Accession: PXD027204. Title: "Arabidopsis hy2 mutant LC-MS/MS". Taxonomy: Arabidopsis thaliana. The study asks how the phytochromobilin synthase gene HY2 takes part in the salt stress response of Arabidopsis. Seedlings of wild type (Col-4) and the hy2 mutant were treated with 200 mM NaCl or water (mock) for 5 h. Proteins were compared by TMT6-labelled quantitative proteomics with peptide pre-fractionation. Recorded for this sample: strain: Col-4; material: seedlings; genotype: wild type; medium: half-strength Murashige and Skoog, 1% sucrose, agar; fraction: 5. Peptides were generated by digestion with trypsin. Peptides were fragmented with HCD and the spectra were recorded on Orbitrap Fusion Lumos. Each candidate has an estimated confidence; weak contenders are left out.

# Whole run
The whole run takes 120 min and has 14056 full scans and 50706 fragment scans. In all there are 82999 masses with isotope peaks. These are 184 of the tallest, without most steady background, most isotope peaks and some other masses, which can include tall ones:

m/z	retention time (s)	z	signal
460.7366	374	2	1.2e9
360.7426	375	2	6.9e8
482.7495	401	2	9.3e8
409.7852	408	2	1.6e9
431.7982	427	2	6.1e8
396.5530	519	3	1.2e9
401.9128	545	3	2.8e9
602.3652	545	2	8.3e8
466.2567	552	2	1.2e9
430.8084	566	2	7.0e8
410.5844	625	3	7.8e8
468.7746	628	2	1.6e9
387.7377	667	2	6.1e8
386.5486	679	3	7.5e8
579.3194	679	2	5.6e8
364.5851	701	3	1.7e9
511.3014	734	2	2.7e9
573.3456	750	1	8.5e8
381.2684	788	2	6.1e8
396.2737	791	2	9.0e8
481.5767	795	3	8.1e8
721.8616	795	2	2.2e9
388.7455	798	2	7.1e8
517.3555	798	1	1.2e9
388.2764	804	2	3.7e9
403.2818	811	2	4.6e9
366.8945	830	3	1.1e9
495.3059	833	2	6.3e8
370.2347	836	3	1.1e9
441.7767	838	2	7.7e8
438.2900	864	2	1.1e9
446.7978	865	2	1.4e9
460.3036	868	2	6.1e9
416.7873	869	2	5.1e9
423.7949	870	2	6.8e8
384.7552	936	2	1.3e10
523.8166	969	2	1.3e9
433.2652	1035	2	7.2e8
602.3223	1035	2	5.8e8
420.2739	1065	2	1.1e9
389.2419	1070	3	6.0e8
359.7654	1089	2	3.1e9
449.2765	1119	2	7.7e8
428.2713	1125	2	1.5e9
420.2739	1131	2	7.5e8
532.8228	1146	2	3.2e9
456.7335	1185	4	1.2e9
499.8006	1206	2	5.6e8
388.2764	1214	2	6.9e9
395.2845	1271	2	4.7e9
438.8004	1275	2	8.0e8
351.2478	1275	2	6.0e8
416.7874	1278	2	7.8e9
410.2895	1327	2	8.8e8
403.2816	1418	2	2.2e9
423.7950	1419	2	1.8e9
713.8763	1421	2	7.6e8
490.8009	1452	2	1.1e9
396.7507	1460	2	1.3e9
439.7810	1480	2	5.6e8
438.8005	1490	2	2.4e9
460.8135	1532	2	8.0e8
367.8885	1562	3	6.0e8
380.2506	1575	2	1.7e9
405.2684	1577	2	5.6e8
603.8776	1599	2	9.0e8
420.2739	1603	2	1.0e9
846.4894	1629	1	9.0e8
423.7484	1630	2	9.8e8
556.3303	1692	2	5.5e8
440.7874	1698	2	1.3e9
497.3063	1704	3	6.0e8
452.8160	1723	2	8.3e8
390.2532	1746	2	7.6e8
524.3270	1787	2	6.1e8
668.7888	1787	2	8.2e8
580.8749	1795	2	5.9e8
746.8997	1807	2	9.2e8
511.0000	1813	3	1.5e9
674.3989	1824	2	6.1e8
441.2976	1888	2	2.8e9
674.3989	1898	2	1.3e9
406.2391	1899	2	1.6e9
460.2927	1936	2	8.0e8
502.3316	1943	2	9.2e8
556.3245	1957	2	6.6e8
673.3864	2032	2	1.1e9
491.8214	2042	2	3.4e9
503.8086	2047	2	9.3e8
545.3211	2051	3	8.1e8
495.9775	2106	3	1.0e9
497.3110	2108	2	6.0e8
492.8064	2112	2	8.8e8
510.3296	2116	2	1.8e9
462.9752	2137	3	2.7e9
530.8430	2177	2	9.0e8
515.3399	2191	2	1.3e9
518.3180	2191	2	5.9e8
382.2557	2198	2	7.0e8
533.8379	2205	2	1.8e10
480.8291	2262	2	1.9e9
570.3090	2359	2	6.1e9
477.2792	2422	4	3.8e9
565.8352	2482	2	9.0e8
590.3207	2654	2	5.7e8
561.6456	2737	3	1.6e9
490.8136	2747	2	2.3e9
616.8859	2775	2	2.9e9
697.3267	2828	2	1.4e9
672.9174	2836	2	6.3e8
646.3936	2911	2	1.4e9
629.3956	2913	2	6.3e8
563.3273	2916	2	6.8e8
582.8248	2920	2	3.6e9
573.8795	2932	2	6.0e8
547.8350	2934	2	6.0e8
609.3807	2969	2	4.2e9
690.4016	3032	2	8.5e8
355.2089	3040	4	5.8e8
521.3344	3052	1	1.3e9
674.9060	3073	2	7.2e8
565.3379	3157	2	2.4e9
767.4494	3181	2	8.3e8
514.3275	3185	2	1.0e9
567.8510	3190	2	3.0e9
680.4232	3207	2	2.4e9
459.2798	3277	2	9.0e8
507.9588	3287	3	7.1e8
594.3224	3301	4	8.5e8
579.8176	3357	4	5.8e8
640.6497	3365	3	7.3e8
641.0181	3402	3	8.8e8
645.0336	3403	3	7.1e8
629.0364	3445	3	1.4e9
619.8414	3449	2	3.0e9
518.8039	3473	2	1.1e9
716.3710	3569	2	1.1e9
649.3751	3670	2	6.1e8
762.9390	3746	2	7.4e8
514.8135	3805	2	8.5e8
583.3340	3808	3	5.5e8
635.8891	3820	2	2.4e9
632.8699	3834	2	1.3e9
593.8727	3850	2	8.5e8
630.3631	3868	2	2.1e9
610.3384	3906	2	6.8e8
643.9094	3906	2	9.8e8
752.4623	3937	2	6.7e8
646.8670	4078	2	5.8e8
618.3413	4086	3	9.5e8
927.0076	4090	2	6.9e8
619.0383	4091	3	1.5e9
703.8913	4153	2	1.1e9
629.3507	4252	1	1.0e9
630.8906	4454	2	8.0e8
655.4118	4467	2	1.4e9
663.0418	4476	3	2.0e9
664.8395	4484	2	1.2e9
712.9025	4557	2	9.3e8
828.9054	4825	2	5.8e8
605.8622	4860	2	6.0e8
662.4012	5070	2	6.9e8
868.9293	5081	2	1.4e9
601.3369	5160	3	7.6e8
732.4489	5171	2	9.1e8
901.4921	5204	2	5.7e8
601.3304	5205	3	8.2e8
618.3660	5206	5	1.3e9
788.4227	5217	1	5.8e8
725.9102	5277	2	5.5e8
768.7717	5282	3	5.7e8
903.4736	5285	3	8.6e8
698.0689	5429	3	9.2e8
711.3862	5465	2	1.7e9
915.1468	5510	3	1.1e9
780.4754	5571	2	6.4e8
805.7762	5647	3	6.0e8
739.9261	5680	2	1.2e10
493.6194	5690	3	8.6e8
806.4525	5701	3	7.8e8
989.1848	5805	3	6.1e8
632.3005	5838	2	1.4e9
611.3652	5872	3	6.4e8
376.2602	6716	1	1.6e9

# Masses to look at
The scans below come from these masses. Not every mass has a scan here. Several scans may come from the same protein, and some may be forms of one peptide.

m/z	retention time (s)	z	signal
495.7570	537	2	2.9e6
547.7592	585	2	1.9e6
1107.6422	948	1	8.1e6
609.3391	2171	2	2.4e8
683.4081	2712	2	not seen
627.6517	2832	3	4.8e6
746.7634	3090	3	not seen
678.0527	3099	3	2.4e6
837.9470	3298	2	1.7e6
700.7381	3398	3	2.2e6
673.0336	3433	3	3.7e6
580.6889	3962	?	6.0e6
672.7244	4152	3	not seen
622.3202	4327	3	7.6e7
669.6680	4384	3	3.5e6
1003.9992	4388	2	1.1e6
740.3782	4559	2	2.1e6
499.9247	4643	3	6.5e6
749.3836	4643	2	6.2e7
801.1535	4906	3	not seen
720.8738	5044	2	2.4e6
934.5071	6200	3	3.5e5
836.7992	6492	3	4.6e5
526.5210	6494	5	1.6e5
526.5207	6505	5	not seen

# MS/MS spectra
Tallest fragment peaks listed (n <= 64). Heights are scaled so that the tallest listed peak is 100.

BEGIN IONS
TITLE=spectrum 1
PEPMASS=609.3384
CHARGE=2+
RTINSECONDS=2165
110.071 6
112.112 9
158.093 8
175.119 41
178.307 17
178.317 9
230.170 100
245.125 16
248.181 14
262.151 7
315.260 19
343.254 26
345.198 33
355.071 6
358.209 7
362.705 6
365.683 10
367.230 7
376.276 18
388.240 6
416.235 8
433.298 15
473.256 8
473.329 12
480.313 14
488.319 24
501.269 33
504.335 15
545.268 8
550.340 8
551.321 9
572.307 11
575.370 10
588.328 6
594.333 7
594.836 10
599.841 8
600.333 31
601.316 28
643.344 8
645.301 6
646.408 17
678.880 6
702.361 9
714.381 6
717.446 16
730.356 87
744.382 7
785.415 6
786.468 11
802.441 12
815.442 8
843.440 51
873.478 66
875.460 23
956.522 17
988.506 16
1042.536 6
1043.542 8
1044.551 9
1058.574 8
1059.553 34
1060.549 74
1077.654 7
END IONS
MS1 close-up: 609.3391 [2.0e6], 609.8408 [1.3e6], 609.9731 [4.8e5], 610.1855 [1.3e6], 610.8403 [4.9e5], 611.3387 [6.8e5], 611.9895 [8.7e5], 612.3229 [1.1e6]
Interpretation: [TMT6plex]-DAGQELLSR [very strong]
From: Porphobilinogen deaminase, chloroplastic (HEMC, Q43316)
Identified fragments:
175.12,y(1)
262.15,y(2)
488.32,y(4)
802.44,y(7)
873.48,y(8)
345.20,b(1)
416.24,b(2)
473.26,b(3)
601.32,b(4)
730.36,b(5)
843.44,b(6)
956.52,b(7)
158.09,y(1)-NH3
245.13,y(2)-NH3
358.21,y(3)-NH3
785.42,y(7)-NH3
388.24,a(2)
702.36,a(5)
815.44,a(6)
600.33,precursor-H2O^2
230.17,intact tag

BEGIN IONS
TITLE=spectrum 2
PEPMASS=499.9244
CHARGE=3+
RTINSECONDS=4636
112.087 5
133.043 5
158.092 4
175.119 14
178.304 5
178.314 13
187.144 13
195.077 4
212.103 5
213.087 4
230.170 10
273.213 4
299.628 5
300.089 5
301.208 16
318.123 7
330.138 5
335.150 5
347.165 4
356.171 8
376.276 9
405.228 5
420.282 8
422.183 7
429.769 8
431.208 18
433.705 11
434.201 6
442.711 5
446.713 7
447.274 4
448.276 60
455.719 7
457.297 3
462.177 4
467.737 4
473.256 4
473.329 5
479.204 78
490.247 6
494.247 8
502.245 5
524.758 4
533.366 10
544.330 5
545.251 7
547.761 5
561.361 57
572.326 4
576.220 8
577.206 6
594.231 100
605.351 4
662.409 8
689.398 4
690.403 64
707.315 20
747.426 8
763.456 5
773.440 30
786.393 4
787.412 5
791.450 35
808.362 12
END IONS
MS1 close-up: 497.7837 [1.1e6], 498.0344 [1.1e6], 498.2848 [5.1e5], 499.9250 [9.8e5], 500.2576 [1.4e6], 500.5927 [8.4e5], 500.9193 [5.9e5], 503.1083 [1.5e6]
Interpretation: [TMT6plex]-AFLETLDGSC[Carbamidomethyl]R [very strong]
From: Porphobilinogen deaminase, chloroplastic (HEMC, Q43316)
Identified fragments:
175.12,y(1)
335.15,y(2)
422.18,y(3)
479.20,y(4)
594.23,y(5)
707.32,y(6)
808.36,y(7)
301.21,b(1)
448.28,b(2)
561.36,b(3)
690.40,b(4)
791.45,b(5)
158.09,y(1)-NH3
318.12,y(2)-NH3
462.18,y(4)-NH3
576.22,y(5)-H2O
577.21,y(5)-NH3
773.44,b(5)-H2O
273.21,a(1)
420.28,a(2)
533.37,a(3)
662.41,a(4)
763.46,a(5)
494.25,precursor-NH3^3
112.09,imm(R-NH3)
133.04,imm(C(cam))
230.17,intact tag

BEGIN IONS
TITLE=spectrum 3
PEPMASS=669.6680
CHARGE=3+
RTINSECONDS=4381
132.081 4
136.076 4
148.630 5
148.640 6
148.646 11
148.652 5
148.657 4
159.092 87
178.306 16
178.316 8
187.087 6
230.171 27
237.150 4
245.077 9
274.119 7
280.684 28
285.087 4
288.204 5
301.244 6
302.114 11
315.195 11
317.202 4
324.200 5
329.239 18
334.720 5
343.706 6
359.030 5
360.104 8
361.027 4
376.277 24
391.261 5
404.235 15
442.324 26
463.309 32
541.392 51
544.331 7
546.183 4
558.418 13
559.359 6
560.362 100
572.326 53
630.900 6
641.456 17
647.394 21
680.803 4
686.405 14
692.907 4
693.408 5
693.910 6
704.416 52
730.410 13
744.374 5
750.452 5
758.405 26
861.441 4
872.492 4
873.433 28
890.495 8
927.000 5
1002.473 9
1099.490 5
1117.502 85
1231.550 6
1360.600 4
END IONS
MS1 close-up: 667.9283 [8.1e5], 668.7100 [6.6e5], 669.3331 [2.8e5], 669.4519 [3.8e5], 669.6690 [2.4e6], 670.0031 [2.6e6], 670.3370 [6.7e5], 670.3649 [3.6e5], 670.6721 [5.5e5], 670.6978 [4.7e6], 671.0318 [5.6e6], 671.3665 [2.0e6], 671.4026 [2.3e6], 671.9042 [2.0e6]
Interpretation: [TMT6plex]-SSPAWDEDWGSPSK[TMT6plex] [very strong]
From: SCY1-like protein 2 B (SCYL2B, Q9C9H8)
Identified fragments:
376.28,y(1)
463.31,y(2)
560.36,y(3)
280.68,y(3)^2
647.39,y(4)
324.20,y(4)^2
704.42,y(5)
890.50,y(6)
317.20,b(1)
404.24,b(2)
572.33,b(4)
758.41,b(5)
873.43,b(6)
1002.47,b(7)
1117.50,b(8)
1360.60,b(10)
315.20,y(4)-H2O^2
686.41,y(5)-H2O
343.71,y(5)-H2O^2
872.49,y(6)-H2O
1099.49,b(8)-H2O
544.33,a(4)
730.41,a(5)
245.08,internal DE
274.12,internal WD-CO
302.11,internal WD
360.10,internal DED
546.18,internal WDED
159.09,imm(W)
230.17,intact tag

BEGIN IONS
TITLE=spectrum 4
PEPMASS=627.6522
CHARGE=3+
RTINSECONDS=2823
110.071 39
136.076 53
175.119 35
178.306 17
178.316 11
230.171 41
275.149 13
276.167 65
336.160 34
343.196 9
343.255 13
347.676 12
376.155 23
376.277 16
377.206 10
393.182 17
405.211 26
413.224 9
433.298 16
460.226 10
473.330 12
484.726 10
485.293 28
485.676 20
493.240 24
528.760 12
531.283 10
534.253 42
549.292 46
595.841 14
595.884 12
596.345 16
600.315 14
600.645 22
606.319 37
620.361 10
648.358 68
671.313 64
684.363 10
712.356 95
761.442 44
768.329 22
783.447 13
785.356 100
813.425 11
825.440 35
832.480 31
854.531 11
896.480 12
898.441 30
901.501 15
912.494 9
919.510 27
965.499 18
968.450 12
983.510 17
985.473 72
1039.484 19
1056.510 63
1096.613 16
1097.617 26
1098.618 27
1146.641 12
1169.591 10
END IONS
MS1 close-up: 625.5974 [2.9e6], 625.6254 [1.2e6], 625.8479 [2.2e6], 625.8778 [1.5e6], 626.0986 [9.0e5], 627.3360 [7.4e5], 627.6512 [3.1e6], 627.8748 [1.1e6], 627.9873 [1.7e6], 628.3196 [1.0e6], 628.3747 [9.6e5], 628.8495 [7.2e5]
Interpretation: [TMT6plex]-M[Oxidation]ATYLASLNHEETR [very strong]
From: Porphobilinogen deaminase, chloroplastic (HEMC, Q43316)
Identified fragments:
175.12,y(1)
276.17,y(2)
405.21,y(3)
534.25,y(4)
671.31,y(5)
336.16,y(5)^2
785.36,y(6)
393.18,y(6)^2
898.44,y(7)
985.47,y(8)
493.24,y(8)^2
1056.51,y(9)
528.76,y(9)^2
1169.59,y(10)
377.21,b(1)
549.29,b(3)
712.36,b(4)
825.44,b(5)
896.48,b(6)
983.51,b(7)
768.33,y(6)-NH3
968.45,y(8)-NH3
484.73,y(8)-NH3^2
1039.48,y(9)-NH3
485.29,b(3)-CH4SO
531.28,b(3)-H2O
648.36,b(4)-CH4SO
761.44,b(5)-CH4SO
832.48,b(6)-CH4SO
919.51,b(7)-CH4SO
965.50,b(7)-H2O
1146.64,b(9)-CH4SO
684.36,a(4)
606.32,precursor-CH4SO^3
110.07,imm(H)
136.08,imm(Y)
230.17,intact tag

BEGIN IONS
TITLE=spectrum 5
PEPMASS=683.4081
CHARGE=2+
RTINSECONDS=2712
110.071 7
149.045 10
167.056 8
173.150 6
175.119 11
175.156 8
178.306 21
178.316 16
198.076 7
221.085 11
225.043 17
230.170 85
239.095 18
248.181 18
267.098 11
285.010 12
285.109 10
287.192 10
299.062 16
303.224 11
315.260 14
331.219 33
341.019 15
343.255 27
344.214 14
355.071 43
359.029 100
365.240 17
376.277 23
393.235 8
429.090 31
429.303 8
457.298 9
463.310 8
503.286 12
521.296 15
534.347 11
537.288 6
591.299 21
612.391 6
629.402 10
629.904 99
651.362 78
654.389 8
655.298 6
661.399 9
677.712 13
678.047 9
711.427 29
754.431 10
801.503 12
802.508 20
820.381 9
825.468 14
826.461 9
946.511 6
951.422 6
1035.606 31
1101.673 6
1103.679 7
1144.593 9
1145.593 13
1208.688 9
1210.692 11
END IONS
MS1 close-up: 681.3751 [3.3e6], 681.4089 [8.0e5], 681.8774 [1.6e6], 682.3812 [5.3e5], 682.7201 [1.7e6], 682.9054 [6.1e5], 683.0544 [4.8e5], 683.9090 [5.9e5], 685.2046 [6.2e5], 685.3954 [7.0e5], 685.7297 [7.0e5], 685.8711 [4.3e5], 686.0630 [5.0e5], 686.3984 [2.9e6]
Interpretation: [TMT6plex]-TPIAGYASK[TMT6plex] [strong]
From: Porphobilinogen deaminase, chloroplastic (HEMC, Q43316)
Identified fragments:
376.28,y(1)
463.31,y(2)
534.35,y(3)
754.43,y(5)
825.47,y(6)
1035.61,y(8)
331.22,b(1)
612.39,b(4)
303.22,a(1)
230.17,intact tag

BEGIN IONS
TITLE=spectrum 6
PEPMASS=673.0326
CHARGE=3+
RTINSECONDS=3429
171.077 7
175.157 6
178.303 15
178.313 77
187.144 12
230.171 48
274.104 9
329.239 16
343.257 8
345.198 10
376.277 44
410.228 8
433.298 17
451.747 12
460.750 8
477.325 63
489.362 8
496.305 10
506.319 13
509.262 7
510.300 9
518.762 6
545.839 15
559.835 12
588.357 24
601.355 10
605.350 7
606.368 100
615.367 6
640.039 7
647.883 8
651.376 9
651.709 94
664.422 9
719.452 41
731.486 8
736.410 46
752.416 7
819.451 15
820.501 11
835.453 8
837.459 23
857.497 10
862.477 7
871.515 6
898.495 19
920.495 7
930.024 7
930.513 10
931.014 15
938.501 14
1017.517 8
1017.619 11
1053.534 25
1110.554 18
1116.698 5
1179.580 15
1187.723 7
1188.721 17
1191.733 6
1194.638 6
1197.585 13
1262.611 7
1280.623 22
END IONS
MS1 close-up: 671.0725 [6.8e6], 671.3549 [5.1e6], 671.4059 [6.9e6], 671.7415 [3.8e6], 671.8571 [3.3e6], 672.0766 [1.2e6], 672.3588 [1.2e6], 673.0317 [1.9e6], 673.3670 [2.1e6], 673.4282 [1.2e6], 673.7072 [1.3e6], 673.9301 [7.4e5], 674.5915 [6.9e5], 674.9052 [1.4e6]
Interpretation: [TMT6plex]-LYTETTDGSTIETK[TMT6plex] [very strong]
From: Alpha,alpha-trehalose-phosphate synthase [UDP-forming] 5 (TPS5, O23617)
Identified fragments:
376.28,y(1)
477.33,y(2)
606.37,y(3)
719.45,y(4)
820.50,y(5)
343.26,b(1)
506.32,b(2)
736.41,b(4)
837.46,b(5)
938.50,b(6)
1053.53,b(7)
1110.55,b(8)
1197.59,b(9)
588.36,y(3)-H2O
819.45,b(5)-H2O
920.50,b(6)-H2O
1179.58,b(9)-H2O
1280.62,b(10)-H2O
274.10,internal TDG
230.17,intact tag
Further peaks fit a co-eluting peptide: [TMT6plex]-VASQLEIK[TMT6plex] (2+, m/z 673.43): y(2) 489.36, b(4) 615.37, y(4) 731.49, b(6) 857.50, y(7) 1017.62

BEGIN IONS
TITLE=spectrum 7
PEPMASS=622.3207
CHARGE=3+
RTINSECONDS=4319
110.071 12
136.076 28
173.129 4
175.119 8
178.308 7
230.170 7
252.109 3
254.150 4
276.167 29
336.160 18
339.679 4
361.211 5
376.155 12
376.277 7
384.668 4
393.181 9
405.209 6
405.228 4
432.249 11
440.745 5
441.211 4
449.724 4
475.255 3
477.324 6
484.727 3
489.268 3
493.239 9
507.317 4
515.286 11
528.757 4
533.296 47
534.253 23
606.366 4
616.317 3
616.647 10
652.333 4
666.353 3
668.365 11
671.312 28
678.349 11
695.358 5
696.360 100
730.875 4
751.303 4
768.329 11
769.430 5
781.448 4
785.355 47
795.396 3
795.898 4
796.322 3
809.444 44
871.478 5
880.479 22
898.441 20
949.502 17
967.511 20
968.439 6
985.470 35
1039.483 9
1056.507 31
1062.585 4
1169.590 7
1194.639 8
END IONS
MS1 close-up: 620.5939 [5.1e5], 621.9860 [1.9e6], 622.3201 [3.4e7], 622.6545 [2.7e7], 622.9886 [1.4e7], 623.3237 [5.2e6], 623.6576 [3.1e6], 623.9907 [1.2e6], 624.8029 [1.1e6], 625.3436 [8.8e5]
Compared with scan 4, the neutral mass is about 15.99 Da lighter. The peaks in common include scan 4's y(6), y(6)^2, y(7), y(8), y(8)^2, y(9), y(9)^2 and y(10). Shifted by that mass: that scan's b(1) to 361.21, b(3) to 533.30, b(4) to 696.36, b(5) to 809.44, b(6) to 880.48.
Interpretation: [TMT6plex]-MATYLASLNHEETR [very strong]
From: Porphobilinogen deaminase, chloroplastic (HEMC, Q43316)
Identified fragments:
175.12,y(1)
276.17,y(2)
405.21,y(3)
534.25,y(4)
671.31,y(5)
336.16,y(5)^2
785.36,y(6)
393.18,y(6)^2
898.44,y(7)
449.72,y(7)^2
985.47,y(8)
493.24,y(8)^2
1056.51,y(9)
528.76,y(9)^2
1169.59,y(10)
361.21,b(1)
432.25,b(2)
533.30,b(3)
696.36,b(4)
809.44,b(5)
880.48,b(6)
967.51,b(7)
1194.64,b(9)
666.35,b(10)^2
730.88,b(11)^2
795.40,b(12)^2
768.33,y(6)-NH3
384.67,y(6)-NH3^2
441.21,y(7)-NH3^2
968.44,y(8)-NH3
484.73,y(8)-NH3^2
1039.48,y(9)-NH3
515.29,b(3)-H2O
678.35,b(4)-H2O
949.50,b(7)-H2O
1062.59,b(8)-H2O
668.37,a(4)
781.45,a(5)
616.32,precursor-H2O^3
616.65,precursor-NH3^3
252.11,internal NH
110.07,imm(H)
136.08,imm(Y)
230.17,intact tag
795.90,b(12)^2+i

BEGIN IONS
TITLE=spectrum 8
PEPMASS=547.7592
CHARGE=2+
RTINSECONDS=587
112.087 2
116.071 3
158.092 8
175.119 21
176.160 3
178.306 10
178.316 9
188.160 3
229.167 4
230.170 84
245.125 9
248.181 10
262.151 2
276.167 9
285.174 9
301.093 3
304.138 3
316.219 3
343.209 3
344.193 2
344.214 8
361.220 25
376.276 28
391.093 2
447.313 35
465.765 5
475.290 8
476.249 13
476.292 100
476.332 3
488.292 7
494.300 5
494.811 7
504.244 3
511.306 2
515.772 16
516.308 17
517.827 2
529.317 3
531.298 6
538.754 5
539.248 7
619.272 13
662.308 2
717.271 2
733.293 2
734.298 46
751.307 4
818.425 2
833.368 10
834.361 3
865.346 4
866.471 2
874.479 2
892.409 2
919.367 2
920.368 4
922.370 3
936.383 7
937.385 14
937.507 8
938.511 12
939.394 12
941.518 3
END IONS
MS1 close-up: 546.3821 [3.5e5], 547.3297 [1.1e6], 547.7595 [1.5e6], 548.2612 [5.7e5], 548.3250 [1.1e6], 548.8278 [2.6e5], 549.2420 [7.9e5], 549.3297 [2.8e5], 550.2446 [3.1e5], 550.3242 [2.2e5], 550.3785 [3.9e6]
Interpretation: [TMT6plex]-NC[Carbamidomethyl]DDVSR [very strong]
From: Zinc finger PHD-type domain-containing protein (AN1_LOCUS3327, A0A654EK13)
Identified fragments:
175.12,y(1)
262.15,y(2)
361.22,y(3)
476.25,y(4)
751.31,y(6)
344.21,b(1)
504.24,b(2)
619.27,b(3)
734.30,b(4)
833.37,b(5)
158.09,y(1)-NH3
245.13,y(2)-NH3
343.21,y(3)-H2O
344.19,y(3)-NH3
733.29,y(6)-H2O
717.27,b(4)-NH3
316.22,a(1)
538.75,precursor-H2O^2
539.25,precursor-NH3^2
391.09,internal C[Carbamidomethyl]DD
112.09,imm(R-NH3)
230.17,intact tag

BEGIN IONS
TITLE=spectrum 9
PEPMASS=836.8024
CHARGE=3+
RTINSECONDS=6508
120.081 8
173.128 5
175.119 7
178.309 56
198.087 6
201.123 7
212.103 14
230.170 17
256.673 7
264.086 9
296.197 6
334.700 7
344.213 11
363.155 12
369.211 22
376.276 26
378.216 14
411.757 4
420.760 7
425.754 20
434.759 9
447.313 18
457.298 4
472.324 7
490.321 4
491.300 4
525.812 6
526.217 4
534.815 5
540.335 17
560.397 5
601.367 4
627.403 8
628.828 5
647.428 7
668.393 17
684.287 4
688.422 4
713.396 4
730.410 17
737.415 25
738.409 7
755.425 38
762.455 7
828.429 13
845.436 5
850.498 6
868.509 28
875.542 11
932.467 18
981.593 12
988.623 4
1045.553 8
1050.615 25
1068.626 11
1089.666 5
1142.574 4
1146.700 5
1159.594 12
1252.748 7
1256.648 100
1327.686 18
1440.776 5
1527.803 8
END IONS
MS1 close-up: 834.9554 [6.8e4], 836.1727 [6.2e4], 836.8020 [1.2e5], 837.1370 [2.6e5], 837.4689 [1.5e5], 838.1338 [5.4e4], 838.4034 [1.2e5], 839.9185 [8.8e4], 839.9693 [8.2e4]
Interpretation: [TMT6plex]-NPVQSIISLAPNLSDEELALR [very strong]
From: Zinc finger PHD-type domain-containing protein (AN1_LOCUS3327, A0A654EK13)
Identified fragments:
175.12,y(1)
472.32,y(4)
601.37,y(5)
730.41,y(6)
845.44,y(7)
932.47,y(8)
1045.55,y(9)
1159.59,y(10)
1256.65,y(11)
628.83,y(11)^2
1327.69,y(12)
1440.78,y(13)
1527.80,y(14)
344.21,b(1)
540.34,b(3)
668.39,b(4)
755.43,b(5)
868.51,b(6)
981.59,b(7)
1068.63,b(8)
1252.75,b(10)
1142.57,y(10)-NH3
737.42,b(5)-H2O
850.50,b(6)-H2O
1050.62,b(8)-H2O
173.13,internal SI-CO
201.12,internal SI
212.10,internal PN
369.21,internal SLAP
230.17,intact tag

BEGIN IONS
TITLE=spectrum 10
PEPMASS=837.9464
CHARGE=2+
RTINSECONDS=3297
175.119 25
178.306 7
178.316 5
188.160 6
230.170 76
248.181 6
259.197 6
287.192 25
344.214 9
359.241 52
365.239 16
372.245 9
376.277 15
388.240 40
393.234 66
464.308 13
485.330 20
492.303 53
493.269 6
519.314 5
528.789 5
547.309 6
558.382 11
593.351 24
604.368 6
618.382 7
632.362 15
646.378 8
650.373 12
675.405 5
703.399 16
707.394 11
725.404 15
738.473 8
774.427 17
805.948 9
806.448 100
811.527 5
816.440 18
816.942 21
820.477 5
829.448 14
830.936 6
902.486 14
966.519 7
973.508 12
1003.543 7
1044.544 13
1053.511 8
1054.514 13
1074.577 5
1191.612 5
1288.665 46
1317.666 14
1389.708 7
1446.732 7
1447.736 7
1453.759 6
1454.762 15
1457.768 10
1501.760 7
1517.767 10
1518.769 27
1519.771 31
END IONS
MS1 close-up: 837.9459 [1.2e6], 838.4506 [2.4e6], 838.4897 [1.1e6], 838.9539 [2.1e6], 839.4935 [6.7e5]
Interpretation: [TMT6plex]-GPYVYEDM[Oxidation]VK[TMT6plex] [strong]
From: Porphobilinogen deaminase, chloroplastic (HEMC, Q43316)
Identified fragments:
376.28,y(1)
287.19,b(1)
547.31,b(3)
646.38,b(4)
1053.51,b(7)
558.38,y(3)-CH4SO
604.37,y(3)-H2O
259.20,a(1)
519.31,a(3)
618.38,a(4)
805.95,precursor-CH4SO^2
230.17,intact tag

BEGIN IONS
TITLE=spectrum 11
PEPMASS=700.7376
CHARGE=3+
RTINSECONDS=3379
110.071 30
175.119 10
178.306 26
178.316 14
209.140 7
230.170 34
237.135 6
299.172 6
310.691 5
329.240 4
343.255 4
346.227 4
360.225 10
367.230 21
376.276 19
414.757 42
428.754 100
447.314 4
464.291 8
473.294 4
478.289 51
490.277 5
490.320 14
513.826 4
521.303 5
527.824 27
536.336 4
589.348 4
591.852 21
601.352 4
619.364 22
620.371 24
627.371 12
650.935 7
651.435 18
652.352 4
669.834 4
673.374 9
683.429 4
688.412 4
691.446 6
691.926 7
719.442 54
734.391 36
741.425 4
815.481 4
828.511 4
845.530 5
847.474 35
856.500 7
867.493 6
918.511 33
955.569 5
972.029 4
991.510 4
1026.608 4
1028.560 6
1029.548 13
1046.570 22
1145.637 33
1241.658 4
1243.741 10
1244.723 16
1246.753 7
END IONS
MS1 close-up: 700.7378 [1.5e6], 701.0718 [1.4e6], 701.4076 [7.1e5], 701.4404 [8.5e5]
Interpretation: [TMT6plex]-HPGVVHVVQALDENK[TMT6plex] [very strong]
From: SCY1-like protein 2 B (SCYL2B, Q9C9H8) (or a close relative)
Identified fragments:
376.28,y(1)
490.32,y(2)
619.36,y(3)
734.39,y(4)
847.47,y(5)
918.51,y(6)
1046.57,y(7)
1145.64,y(8)
867.49,y(14)^2
367.23,b(1)
521.30,b(3)
620.37,b(4)
310.69,b(4)^2
719.44,b(5)
360.23,b(5)^2
856.50,b(6)
428.75,b(6)^2
955.57,b(7)
478.29,b(7)^2
527.82,b(8)^2
591.85,b(9)^2
627.37,b(10)^2
741.43,b(12)^2
473.29,y(2)-NH3
601.35,y(3)-H2O
1028.56,y(7)-H2O
1029.55,y(7)-NH3
691.45,a(5)
828.51,a(6)
209.14,internal VH-CO
237.14,internal VH
299.17,internal VQA
490.28,internal PGVVH
589.35,internal PGVVHV
110.07,imm(H)
230.17,intact tag

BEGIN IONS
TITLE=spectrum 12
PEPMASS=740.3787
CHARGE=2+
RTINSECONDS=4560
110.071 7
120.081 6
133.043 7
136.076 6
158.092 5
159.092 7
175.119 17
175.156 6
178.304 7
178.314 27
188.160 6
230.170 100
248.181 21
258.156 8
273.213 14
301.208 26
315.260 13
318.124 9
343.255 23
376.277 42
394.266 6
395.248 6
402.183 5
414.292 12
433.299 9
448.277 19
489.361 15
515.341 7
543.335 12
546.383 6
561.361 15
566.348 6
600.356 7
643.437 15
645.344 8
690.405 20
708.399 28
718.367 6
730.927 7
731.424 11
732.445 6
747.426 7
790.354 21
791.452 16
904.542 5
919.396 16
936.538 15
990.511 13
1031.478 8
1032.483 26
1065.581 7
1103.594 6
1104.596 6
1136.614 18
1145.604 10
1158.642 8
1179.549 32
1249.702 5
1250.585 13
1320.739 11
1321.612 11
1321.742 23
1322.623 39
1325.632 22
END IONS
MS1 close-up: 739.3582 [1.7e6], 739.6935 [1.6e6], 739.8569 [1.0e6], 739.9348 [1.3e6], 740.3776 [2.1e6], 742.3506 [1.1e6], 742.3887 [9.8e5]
Relative to scan 2, this peptide measures about 18.01 Da lighter. Shared peaks include that scan's b(1), b(2), b(3), b(4), b(5) and y(1). Moved by the same mass: scan 2's y(7) to 790.35.
Interpretation: [TMT6plex]-AFLETLD[Dehydrated]GSC[Carbamidomethyl]R [weak]; [TMT6plex]-AFLETLDGS[Dehydrated]C[Carbamidomethyl]R [very weak]
The fragments leave the site open.
From: Porphobilinogen deaminase, chloroplastic (HEMC, Q43316)
Identified fragments, taking the likeliest candidate:
175.12,y(1)
790.35,y(7)
919.40,y(8)
1032.48,y(9)
1179.55,y(10)
301.21,b(1)
448.28,b(2)
561.36,b(3)
690.41,b(4)
791.45,b(5)
904.54,b(6)
1145.60,b(9)
158.09,y(1)-NH3
318.12,y(2)-NH3
273.21,a(1)
120.08,imm(F)
133.04,imm(C(cam))
230.17,intact tag

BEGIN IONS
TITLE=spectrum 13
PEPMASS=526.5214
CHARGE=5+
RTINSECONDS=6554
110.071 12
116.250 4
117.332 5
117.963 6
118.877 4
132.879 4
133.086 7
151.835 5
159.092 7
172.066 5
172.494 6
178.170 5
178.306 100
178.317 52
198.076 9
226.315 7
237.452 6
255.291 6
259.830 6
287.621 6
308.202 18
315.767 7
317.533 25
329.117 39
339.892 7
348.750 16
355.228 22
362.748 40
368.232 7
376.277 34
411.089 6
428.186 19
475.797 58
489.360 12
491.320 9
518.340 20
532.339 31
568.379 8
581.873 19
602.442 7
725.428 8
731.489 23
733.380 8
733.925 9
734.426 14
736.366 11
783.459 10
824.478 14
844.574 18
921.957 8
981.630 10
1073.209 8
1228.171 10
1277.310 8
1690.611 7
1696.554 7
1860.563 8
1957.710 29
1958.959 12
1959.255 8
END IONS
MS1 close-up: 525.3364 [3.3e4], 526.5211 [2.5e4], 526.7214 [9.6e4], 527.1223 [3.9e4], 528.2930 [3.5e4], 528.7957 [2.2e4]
Interpretation: [TMT6plex]-K[TMT6plex]HPELVEDGAIHIEIIK[TMT6plex] [very strong]
From: Porphobilinogen deaminase, chloroplastic (HEMC, Q43316)
Identified fragments:
376.28,y(1)
489.36,y(2)
602.44,y(3)
731.49,y(4)
844.57,y(5)
981.63,y(6)
491.32,y(6)^2
733.93,y(11)^2
783.46,y(12)^2
362.75,b(2)^2
475.80,b(4)^2
317.53,b(4)^3
532.34,b(5)^2
355.23,b(5)^3
581.87,b(6)^2
824.48,b(11)^2
110.07,imm(H)
734.43,y(11)^2+i

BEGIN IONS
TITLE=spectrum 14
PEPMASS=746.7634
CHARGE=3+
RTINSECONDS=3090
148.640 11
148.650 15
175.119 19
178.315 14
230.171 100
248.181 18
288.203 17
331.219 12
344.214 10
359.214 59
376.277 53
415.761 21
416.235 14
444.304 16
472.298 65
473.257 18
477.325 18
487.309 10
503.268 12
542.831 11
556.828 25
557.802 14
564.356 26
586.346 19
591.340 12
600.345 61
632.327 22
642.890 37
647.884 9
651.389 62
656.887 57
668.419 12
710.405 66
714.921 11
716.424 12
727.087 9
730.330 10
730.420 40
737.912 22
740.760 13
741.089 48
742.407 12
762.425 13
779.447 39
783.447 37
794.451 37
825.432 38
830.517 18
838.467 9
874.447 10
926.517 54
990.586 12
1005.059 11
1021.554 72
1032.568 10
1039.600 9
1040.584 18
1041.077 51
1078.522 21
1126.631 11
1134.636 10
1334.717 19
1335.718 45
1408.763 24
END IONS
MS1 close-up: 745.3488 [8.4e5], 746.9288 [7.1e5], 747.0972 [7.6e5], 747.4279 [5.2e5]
Interpretation: [TMT6plex]-NEK[TMT6plex]PGQSIFQSSTK[TMT6plex] [very strong]
From: Zinc finger PHD-type domain-containing protein (AN1_LOCUS3327, A0A654EK13)
Identified fragments:
376.28,y(1)
477.33,y(2)
564.36,y(3)
651.39,y(4)
779.45,y(5)
926.52,y(6)
1039.60,y(7)
1126.63,y(8)
1408.76,y(11)
344.21,b(1)
473.26,b(2)
830.52,b(3)
415.76,b(3)^2
556.83,b(6)^2
600.35,b(7)^2
656.89,b(8)^2
730.42,b(9)^2
794.45,b(10)^2
762.43,y(5)-NH3
591.34,b(7)-H2O^2
647.88,b(8)-H2O^2
740.76,precursor-H2O^3
741.09,precursor-NH3^3
487.31,internal EK[TMT6plex]
230.17,intact tag

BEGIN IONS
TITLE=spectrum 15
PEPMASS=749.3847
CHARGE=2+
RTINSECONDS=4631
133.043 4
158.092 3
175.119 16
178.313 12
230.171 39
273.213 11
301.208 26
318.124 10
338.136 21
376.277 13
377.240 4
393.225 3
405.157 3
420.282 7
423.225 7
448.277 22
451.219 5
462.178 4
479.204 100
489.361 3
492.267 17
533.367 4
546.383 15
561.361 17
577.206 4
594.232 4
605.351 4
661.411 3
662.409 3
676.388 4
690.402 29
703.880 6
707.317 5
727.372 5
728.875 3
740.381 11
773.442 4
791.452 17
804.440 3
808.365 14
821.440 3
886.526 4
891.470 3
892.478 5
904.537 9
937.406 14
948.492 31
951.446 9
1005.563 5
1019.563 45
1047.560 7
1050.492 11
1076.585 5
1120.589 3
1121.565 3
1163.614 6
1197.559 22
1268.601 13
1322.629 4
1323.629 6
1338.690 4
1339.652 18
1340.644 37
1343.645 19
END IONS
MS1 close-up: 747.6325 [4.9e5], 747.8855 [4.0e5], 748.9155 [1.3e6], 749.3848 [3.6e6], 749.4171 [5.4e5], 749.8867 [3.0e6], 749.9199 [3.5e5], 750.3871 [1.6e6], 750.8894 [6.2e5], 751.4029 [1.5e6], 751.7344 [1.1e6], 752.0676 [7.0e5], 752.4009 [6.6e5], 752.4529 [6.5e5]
The same neutral mass as scan 2, in a different charge state and at about the same time. The peaks in common include scan 2's b(3), b(4), b(5), y(1), y(4), y(5), y(6) and y(7).
Interpretation: [TMT6plex]-AFLETLDGSC[Carbamidomethyl]R [very strong]
From: Porphobilinogen deaminase, chloroplastic (HEMC, Q43316)
Identified fragments:
175.12,y(1)
479.20,y(4)
594.23,y(5)
707.32,y(6)
808.37,y(7)
937.41,y(8)
1050.49,y(9)
1197.56,y(10)
301.21,b(1)
448.28,b(2)
561.36,b(3)
690.40,b(4)
791.45,b(5)
904.54,b(6)
1019.56,b(7)
1076.59,b(8)
1163.61,b(9)
158.09,y(1)-NH3
318.12,y(2)-NH3
405.16,y(3)-NH3
462.18,y(4)-NH3
577.21,y(5)-NH3
773.44,b(5)-H2O
886.53,b(6)-H2O
273.21,a(1)
420.28,a(2)
533.37,a(3)
662.41,a(4)
740.38,precursor-H2O^2
133.04,imm(C(cam))
230.17,intact tag
Further peaks fit a co-eluting peptide: [TMT6plex]-FDIAC[Carbamidomethyl]DGLK[TMT6plex] (2+, m/z 748.91): y(1) 376.28, y(2) 489.36, b(2) 492.27, y(3) 546.38, b(3) 605.35, y(4) 661.41, b(4) 676.39, y(5) 821.44, y(6) 892.48, b(6) 951.45, y(7) 1005.56, y(8) 1120.59

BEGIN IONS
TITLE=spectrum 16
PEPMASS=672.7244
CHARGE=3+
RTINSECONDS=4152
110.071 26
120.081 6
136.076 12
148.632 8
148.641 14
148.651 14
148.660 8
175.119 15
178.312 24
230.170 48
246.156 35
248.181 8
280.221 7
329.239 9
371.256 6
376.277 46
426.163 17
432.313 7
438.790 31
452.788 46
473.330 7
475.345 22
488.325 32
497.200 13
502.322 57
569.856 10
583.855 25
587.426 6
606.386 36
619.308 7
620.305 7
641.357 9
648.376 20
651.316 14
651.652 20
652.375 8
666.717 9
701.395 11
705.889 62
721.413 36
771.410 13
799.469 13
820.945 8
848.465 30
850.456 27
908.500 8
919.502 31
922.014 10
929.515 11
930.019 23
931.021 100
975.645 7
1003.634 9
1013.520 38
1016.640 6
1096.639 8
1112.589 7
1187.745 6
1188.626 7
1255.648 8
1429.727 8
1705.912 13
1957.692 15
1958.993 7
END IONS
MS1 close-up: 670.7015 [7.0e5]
Interpretation: [TMT6plex]-K[TMT6plex]GPYVYEDMVK[TMT6plex] [strong]
From: Porphobilinogen deaminase, chloroplastic (HEMC, Q43316)
Identified fragments:
376.28,y(1)
475.35,y(2)
606.39,y(3)
721.41,y(4)
850.46,y(5)
1013.52,y(6)
1112.59,y(7)
1429.73,y(10)
587.43,b(1)
371.26,b(3)^2
452.79,b(4)^2
1003.63,b(5)
502.32,b(5)^2
583.86,b(6)^2
648.38,b(7)^2
705.89,b(8)^2
771.41,b(9)^2
820.95,b(10)^2
975.65,a(5)
666.72,precursor-H2O^3
136.08,imm(Y)
230.17,intact tag

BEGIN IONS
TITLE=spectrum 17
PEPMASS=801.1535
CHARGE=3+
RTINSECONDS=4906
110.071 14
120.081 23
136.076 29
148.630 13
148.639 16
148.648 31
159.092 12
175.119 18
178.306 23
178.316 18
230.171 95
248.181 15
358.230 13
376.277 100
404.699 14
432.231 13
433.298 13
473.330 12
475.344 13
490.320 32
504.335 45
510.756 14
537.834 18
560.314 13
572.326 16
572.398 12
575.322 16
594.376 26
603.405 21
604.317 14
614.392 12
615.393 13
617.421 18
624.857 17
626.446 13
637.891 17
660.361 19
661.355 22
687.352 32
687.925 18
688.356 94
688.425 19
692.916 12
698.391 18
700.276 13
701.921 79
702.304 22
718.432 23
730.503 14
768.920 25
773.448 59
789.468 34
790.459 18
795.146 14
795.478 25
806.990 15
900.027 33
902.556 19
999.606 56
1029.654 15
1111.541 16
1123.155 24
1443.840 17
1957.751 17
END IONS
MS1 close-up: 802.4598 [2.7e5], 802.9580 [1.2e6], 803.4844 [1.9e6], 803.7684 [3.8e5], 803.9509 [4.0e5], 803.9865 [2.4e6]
Interpretation: [TMT6plex]-TTGDK[TMT6plex]ILSQPLADIGGK[TMT6plex] [strong]
From: Porphobilinogen deaminase, chloroplastic (HEMC, Q43316)
Identified fragments:
376.28,y(1)
433.30,y(2)
490.32,y(3)
603.41,y(4)
718.43,y(5)
789.47,y(6)
902.56,y(7)
999.61,y(8)
604.32,b(4)
537.83,b(6)^2
594.38,b(7)^2
637.89,b(8)^2
701.92,b(9)^2
806.99,b(11)^2
900.03,b(13)^2
692.92,b(9)-H2O^2
795.15,precursor-H2O^3
795.48,precursor-NH3^3
230.17,intact tag
Further peaks fit a co-eluting peptide: [TMT6plex]-QVDGLEILQK[TMT6plex] (2+, m/z 800.99): y(2) 504.34, b(3) 572.33, y(3) 617.42, y(4) 730.50, y(7) 1029.65

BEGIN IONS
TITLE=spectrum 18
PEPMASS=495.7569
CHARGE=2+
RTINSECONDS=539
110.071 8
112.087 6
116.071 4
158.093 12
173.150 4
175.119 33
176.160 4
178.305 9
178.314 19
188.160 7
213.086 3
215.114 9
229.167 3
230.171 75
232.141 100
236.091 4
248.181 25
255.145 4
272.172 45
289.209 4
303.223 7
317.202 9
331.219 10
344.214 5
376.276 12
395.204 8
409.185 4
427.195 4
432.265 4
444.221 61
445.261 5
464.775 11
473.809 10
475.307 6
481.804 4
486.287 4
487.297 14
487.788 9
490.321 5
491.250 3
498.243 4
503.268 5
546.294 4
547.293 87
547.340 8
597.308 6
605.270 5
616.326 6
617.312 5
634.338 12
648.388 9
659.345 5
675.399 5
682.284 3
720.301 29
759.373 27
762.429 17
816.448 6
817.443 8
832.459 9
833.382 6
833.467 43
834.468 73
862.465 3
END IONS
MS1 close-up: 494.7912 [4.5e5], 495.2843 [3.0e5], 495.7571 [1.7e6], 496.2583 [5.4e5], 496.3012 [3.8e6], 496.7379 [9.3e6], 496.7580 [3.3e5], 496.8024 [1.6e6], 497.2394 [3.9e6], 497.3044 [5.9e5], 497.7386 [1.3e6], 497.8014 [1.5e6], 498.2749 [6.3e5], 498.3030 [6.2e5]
Interpretation: [TMT6plex]-TTDPDGR [weak]
From: Peptide methionine sulfoxide reductase B3 (MSRB3, Q9M0Z6) (or a close relative), if the peptide is right
Identified fragments:
175.12,y(1)
232.14,y(2)
444.22,y(4)
331.22,b(1)
432.27,b(2)
547.29,b(3)
759.37,b(5)
158.09,y(1)-NH3
215.11,y(2)-NH3
427.20,y(4)-NH3
303.22,a(1)
112.09,imm(R-NH3)
230.17,intact tag

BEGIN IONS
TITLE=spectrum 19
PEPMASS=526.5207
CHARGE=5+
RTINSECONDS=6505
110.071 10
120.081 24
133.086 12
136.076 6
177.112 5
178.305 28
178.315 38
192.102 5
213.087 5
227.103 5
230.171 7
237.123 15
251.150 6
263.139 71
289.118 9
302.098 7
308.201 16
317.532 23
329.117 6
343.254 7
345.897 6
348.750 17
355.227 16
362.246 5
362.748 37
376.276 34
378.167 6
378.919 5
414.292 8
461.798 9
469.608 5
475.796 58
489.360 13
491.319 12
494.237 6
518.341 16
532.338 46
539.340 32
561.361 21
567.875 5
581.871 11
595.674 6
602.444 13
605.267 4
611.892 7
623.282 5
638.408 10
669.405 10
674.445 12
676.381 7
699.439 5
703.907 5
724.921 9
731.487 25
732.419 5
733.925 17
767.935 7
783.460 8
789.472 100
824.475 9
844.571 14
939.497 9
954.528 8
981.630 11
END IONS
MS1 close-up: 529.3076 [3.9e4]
The same precursor as scan 13. Shared peaks include scan 13's y(2), y(3), y(4), y(5), y(6), y(6)^2, y(11)^2 and y(12)^2.
Interpretation: [TMT6plex]-K[TMT6plex]HPELVEDGAIHIEIIK[TMT6plex] [very strong]
From: Porphobilinogen deaminase, chloroplastic (HEMC, Q43316)
Identified fragments:
376.28,y(1)
489.36,y(2)
602.44,y(3)
731.49,y(4)
844.57,y(5)
981.63,y(6)
491.32,y(6)^2
611.89,y(9)^2
669.41,y(10)^2
733.93,y(11)^2
783.46,y(12)^2
362.75,b(2)^2
475.80,b(4)^2
317.53,b(4)^3
532.34,b(5)^2
355.23,b(5)^3
581.87,b(6)^2
703.91,b(8)^2
469.61,b(8)^3
732.42,b(9)^2
767.94,b(10)^2
824.48,b(11)^2
595.67,b(12)^3
676.38,b(14)^3
724.92,y(11)-H2O^2
227.10,internal PE
251.15,internal IH
302.10,internal EDG
110.07,imm(H)
230.17,intact tag

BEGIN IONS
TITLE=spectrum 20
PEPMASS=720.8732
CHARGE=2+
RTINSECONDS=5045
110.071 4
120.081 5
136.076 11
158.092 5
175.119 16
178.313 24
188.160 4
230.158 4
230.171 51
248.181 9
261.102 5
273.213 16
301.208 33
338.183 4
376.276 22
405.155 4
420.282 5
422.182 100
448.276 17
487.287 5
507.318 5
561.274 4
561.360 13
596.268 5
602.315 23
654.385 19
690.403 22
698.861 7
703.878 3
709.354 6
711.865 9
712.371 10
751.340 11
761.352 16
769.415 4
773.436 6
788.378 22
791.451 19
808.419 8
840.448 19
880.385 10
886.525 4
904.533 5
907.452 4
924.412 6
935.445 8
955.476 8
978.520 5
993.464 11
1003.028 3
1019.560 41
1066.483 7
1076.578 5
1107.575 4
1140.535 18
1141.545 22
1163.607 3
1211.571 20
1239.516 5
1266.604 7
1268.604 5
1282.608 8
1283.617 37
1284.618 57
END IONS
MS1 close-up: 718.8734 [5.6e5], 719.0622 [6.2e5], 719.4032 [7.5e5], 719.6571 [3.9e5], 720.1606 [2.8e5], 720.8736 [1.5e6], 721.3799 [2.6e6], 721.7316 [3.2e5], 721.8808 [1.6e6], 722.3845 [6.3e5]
Relative to scan 2, the neutral mass is about 57.02 Da lighter. Recurring here: scan 2's b(1), b(2), b(3), b(4), b(5) and y(1). Moved by the same mass: scan 2's y(4) to 422.18, y(7) to 751.34.
Interpretation: [TMT6plex]-AFLETLDGSCR [very strong]
From: Porphobilinogen deaminase, chloroplastic (HEMC, Q43316)
Identified fragments:
175.12,y(1)
422.18,y(4)
751.34,y(7)
880.39,y(8)
993.46,y(9)
1140.54,y(10)
301.21,b(1)
448.28,b(2)
561.36,b(3)
690.40,b(4)
791.45,b(5)
904.53,b(6)
1019.56,b(7)
1076.58,b(8)
1163.61,b(9)
158.09,y(1)-NH3
261.10,y(2)-NH3
405.16,y(4)-NH3
773.44,b(5)-H2O
886.53,b(6)-H2O
273.21,a(1)
420.28,a(2)
711.87,precursor-H2O^2
120.08,imm(F)
230.17,intact tag
712.37,precursor-H2O^2+i
1141.55,y(10)+i

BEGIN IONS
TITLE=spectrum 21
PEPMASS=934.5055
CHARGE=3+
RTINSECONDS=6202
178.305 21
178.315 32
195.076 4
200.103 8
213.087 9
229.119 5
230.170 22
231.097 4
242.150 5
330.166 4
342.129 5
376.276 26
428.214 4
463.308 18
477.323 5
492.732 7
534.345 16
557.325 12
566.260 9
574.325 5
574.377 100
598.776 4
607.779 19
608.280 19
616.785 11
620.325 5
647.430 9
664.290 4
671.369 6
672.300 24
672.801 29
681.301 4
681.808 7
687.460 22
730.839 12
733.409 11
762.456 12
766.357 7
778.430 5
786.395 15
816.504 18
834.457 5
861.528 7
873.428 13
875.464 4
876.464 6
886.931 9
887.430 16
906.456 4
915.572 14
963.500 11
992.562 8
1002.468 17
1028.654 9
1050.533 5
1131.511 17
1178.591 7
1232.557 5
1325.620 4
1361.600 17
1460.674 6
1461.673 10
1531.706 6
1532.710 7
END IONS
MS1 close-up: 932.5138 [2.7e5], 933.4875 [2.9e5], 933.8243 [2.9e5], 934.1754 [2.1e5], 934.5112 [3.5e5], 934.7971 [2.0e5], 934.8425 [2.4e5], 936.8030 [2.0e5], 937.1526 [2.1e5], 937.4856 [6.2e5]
Interpretation: [TMT6plex]-NNVNDSEETEVAQLLVELPTK[TMT6plex] picked at isotope +1 [very strong]
From: Zinc finger PHD-type domain-containing protein (AN1_LOCUS3327, A0A654EK13)
Identified fragments:
376.28,y(1)
477.32,y(2)
574.38,y(3)
687.46,y(4)
816.50,y(5)
915.57,y(6)
1028.65,y(7)
557.33,b(3)
671.37,b(4)
786.40,b(5)
873.43,b(6)
1002.47,b(7)
1131.51,b(8)
1232.56,b(9)
1361.60,b(10)
1460.67,b(11)
1531.71,b(12)
330.17,internal TEV
428.21,internal EVAQ
230.17,intact tag
1461.67,b(11)+i
1532.71,b(12)+i

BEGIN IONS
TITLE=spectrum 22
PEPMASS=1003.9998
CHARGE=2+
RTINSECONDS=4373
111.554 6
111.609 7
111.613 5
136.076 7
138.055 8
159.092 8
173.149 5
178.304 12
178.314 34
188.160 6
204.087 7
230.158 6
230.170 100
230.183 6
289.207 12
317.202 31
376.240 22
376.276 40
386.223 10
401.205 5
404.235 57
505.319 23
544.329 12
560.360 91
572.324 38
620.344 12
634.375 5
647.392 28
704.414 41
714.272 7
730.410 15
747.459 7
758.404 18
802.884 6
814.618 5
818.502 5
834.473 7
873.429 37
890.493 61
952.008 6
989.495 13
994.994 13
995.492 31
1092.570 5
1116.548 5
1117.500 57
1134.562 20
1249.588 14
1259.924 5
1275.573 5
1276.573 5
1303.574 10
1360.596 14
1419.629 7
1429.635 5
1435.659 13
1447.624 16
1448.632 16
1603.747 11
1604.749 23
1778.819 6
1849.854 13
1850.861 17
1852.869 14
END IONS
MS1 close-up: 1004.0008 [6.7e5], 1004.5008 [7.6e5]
Same neutral mass as scan 3, at another charge and at about the same time. Shared peaks include scan 3's b(6), b(8), b(10), y(1), y(3), y(4), y(5) and y(6).
Interpretation: [TMT6plex]-SSPAWDEDWGSPSK[TMT6plex] [very strong]
From: SCY1-like protein 2 B (SCYL2B, Q9C9H8)
Identified fragments:
376.28,y(1)
560.36,y(3)
647.39,y(4)
704.41,y(5)
890.49,y(6)
1134.56,y(8)
1249.59,y(9)
1435.66,y(10)
1603.75,y(12)
317.20,b(1)
404.24,b(2)
572.32,b(4)
758.40,b(5)
873.43,b(6)
1117.50,b(8)
1303.57,b(9)
1360.60,b(10)
1447.62,b(11)
1116.55,y(8)-H2O
386.22,b(2)-H2O
289.21,a(1)
376.24,a(2)
544.33,a(4)
730.41,a(5)
1419.63,a(11)
994.99,precursor-H2O^2
995.49,precursor-NH3^2
714.27,internal PAWDED
159.09,imm(W)
230.17,intact tag
1448.63,b(11)+i

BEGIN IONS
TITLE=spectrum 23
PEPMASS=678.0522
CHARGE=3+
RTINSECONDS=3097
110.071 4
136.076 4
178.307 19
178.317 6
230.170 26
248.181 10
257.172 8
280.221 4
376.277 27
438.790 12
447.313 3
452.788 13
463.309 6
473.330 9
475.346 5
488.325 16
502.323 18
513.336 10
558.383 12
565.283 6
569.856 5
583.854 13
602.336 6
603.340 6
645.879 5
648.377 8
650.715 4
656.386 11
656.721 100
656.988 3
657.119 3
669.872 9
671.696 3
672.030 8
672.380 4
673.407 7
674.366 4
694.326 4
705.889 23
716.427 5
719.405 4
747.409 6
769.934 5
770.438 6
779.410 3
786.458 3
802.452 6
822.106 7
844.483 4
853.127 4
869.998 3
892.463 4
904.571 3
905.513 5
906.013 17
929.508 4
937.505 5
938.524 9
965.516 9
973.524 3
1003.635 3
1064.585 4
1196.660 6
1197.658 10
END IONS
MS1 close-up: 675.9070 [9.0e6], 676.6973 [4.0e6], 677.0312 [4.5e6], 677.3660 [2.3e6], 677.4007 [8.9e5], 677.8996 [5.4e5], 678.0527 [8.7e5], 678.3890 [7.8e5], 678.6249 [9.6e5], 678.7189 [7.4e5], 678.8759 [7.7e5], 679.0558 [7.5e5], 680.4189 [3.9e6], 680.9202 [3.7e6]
Compared with scan 16, the neutral mass is about 15.98 Da heavier. The peaks in common include that scan's b(4)^2, b(5), b(5)^2, b(6)^2, b(7)^2, b(8)^2, y(1) and y(2). Shifted by that mass, divided by the ion's charge: scan 16's b(9)^2 to 779.41.
Interpretation: [TMT6plex]-K[TMT6plex]GPYVYEDM[Oxidation]VK[TMT6plex] [very strong]
From: Porphobilinogen deaminase, chloroplastic (HEMC, Q43316)
Identified fragments:
376.28,y(1)
475.35,y(2)
904.57,b(4)
452.79,b(4)^2
1003.64,b(5)
502.32,b(5)^2
583.85,b(6)^2
648.38,b(7)^2
705.89,b(8)^2
779.41,b(9)^2
558.38,y(3)-CH4SO
673.41,y(4)-CH4SO
719.41,y(4)-H2O
802.45,y(5)-CH4SO
965.52,y(6)-CH4SO
1064.59,y(7)-CH4SO
656.72,precursor-CH4SO^3
672.38,precursor-NH3^3
136.08,imm(Y)
230.17,intact tag

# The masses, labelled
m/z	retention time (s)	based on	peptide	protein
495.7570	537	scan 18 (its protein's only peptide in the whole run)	[TMT6plex]-TTDPDGR (uncertain)	MSRB3 (or a close relative), if the peptide is right (rests on one peptide)
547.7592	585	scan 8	[TMT6plex]-NC[Carbamidomethyl]DDVSR	Zinc finger PHD-type domain-containing protein (A0A654EK13)
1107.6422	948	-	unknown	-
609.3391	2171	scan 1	[TMT6plex]-DAGQELLSR	HEMC
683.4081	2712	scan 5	[TMT6plex]-TPIAGYASK[TMT6plex]	HEMC
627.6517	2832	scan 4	[TMT6plex]-M[Oxidation]ATYLASLNHEETR	HEMC
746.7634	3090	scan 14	[TMT6plex]-NEK[TMT6plex]PGQSIFQSSTK[TMT6plex]	Zinc finger PHD-type domain-containing protein (A0A654EK13)
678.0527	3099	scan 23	[TMT6plex]-K[TMT6plex]GPYVYEDM[Oxidation]VK[TMT6plex]	HEMC
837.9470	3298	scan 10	[TMT6plex]-GPYVYEDM[Oxidation]VK[TMT6plex]	HEMC
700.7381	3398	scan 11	[TMT6plex]-HPGVVHVVQALDENK[TMT6plex]	SCYL2B (or a close relative)
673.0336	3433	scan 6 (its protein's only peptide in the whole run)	[TMT6plex]-LYTETTDGSTIETK[TMT6plex]	TPS5 (rests on one peptide)
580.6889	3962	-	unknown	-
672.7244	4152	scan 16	[TMT6plex]-K[TMT6plex]GPYVYEDMVK[TMT6plex]	HEMC
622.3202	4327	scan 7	[TMT6plex]-MATYLASLNHEETR	HEMC
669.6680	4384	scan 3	[TMT6plex]-SSPAWDEDWGSPSK[TMT6plex]	SCYL2B
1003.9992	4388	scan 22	[TMT6plex]-SSPAWDEDWGSPSK[TMT6plex]	SCYL2B
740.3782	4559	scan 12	[TMT6plex]-AFLETLD[Dehydrated]GSC[Carbamidomethyl]R (site uncertain)	HEMC
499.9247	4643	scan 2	[TMT6plex]-AFLETLDGSC[Carbamidomethyl]R	HEMC
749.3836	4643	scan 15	[TMT6plex]-AFLETLDGSC[Carbamidomethyl]R	HEMC
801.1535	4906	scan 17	[TMT6plex]-TTGDK[TMT6plex]ILSQPLADIGGK[TMT6plex]	HEMC
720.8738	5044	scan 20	[TMT6plex]-AFLETLDGSCR	HEMC
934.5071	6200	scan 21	[TMT6plex]-NNVNDSEETEVAQLLVELPTK[TMT6plex] picked at isotope +1	Zinc finger PHD-type domain-containing protein (A0A654EK13)
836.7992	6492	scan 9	[TMT6plex]-NPVQSIISLAPNLSDEELALR	Zinc finger PHD-type domain-containing protein (A0A654EK13)
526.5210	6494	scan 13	[TMT6plex]-K[TMT6plex]HPELVEDGAIHIEIIK[TMT6plex]	HEMC
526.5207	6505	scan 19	[TMT6plex]-K[TMT6plex]HPELVEDGAIHIEIIK[TMT6plex]	HEMC

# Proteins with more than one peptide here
- Scans 1, 2, 4, 5, 7, 10, 12, 13, 15, 16, 17, 19, 20 and 23: 8 peptides of Porphobilinogen deaminase, chloroplastic (HEMC, Q43316). These scans cover residues 99-132, 286-299, 307-326, 352-362 and 366-374 of its 382 residues.
- Scans 3, 11 and 22: 2 peptides of SCY1-like protein 2 B (SCYL2B, Q9C9H8). These scans cover residues 116-130 and 658-671 of its 909 residues. 1 of the peptides could also come from a close relative.
- Scans 8, 9, 14 and 21: 4 peptides of Zinc finger PHD-type domain-containing protein (AN1_LOCUS3327, A0A654EK13). These scans cover residues 71-91, 426-432 and 689-723 of its 1070 residues.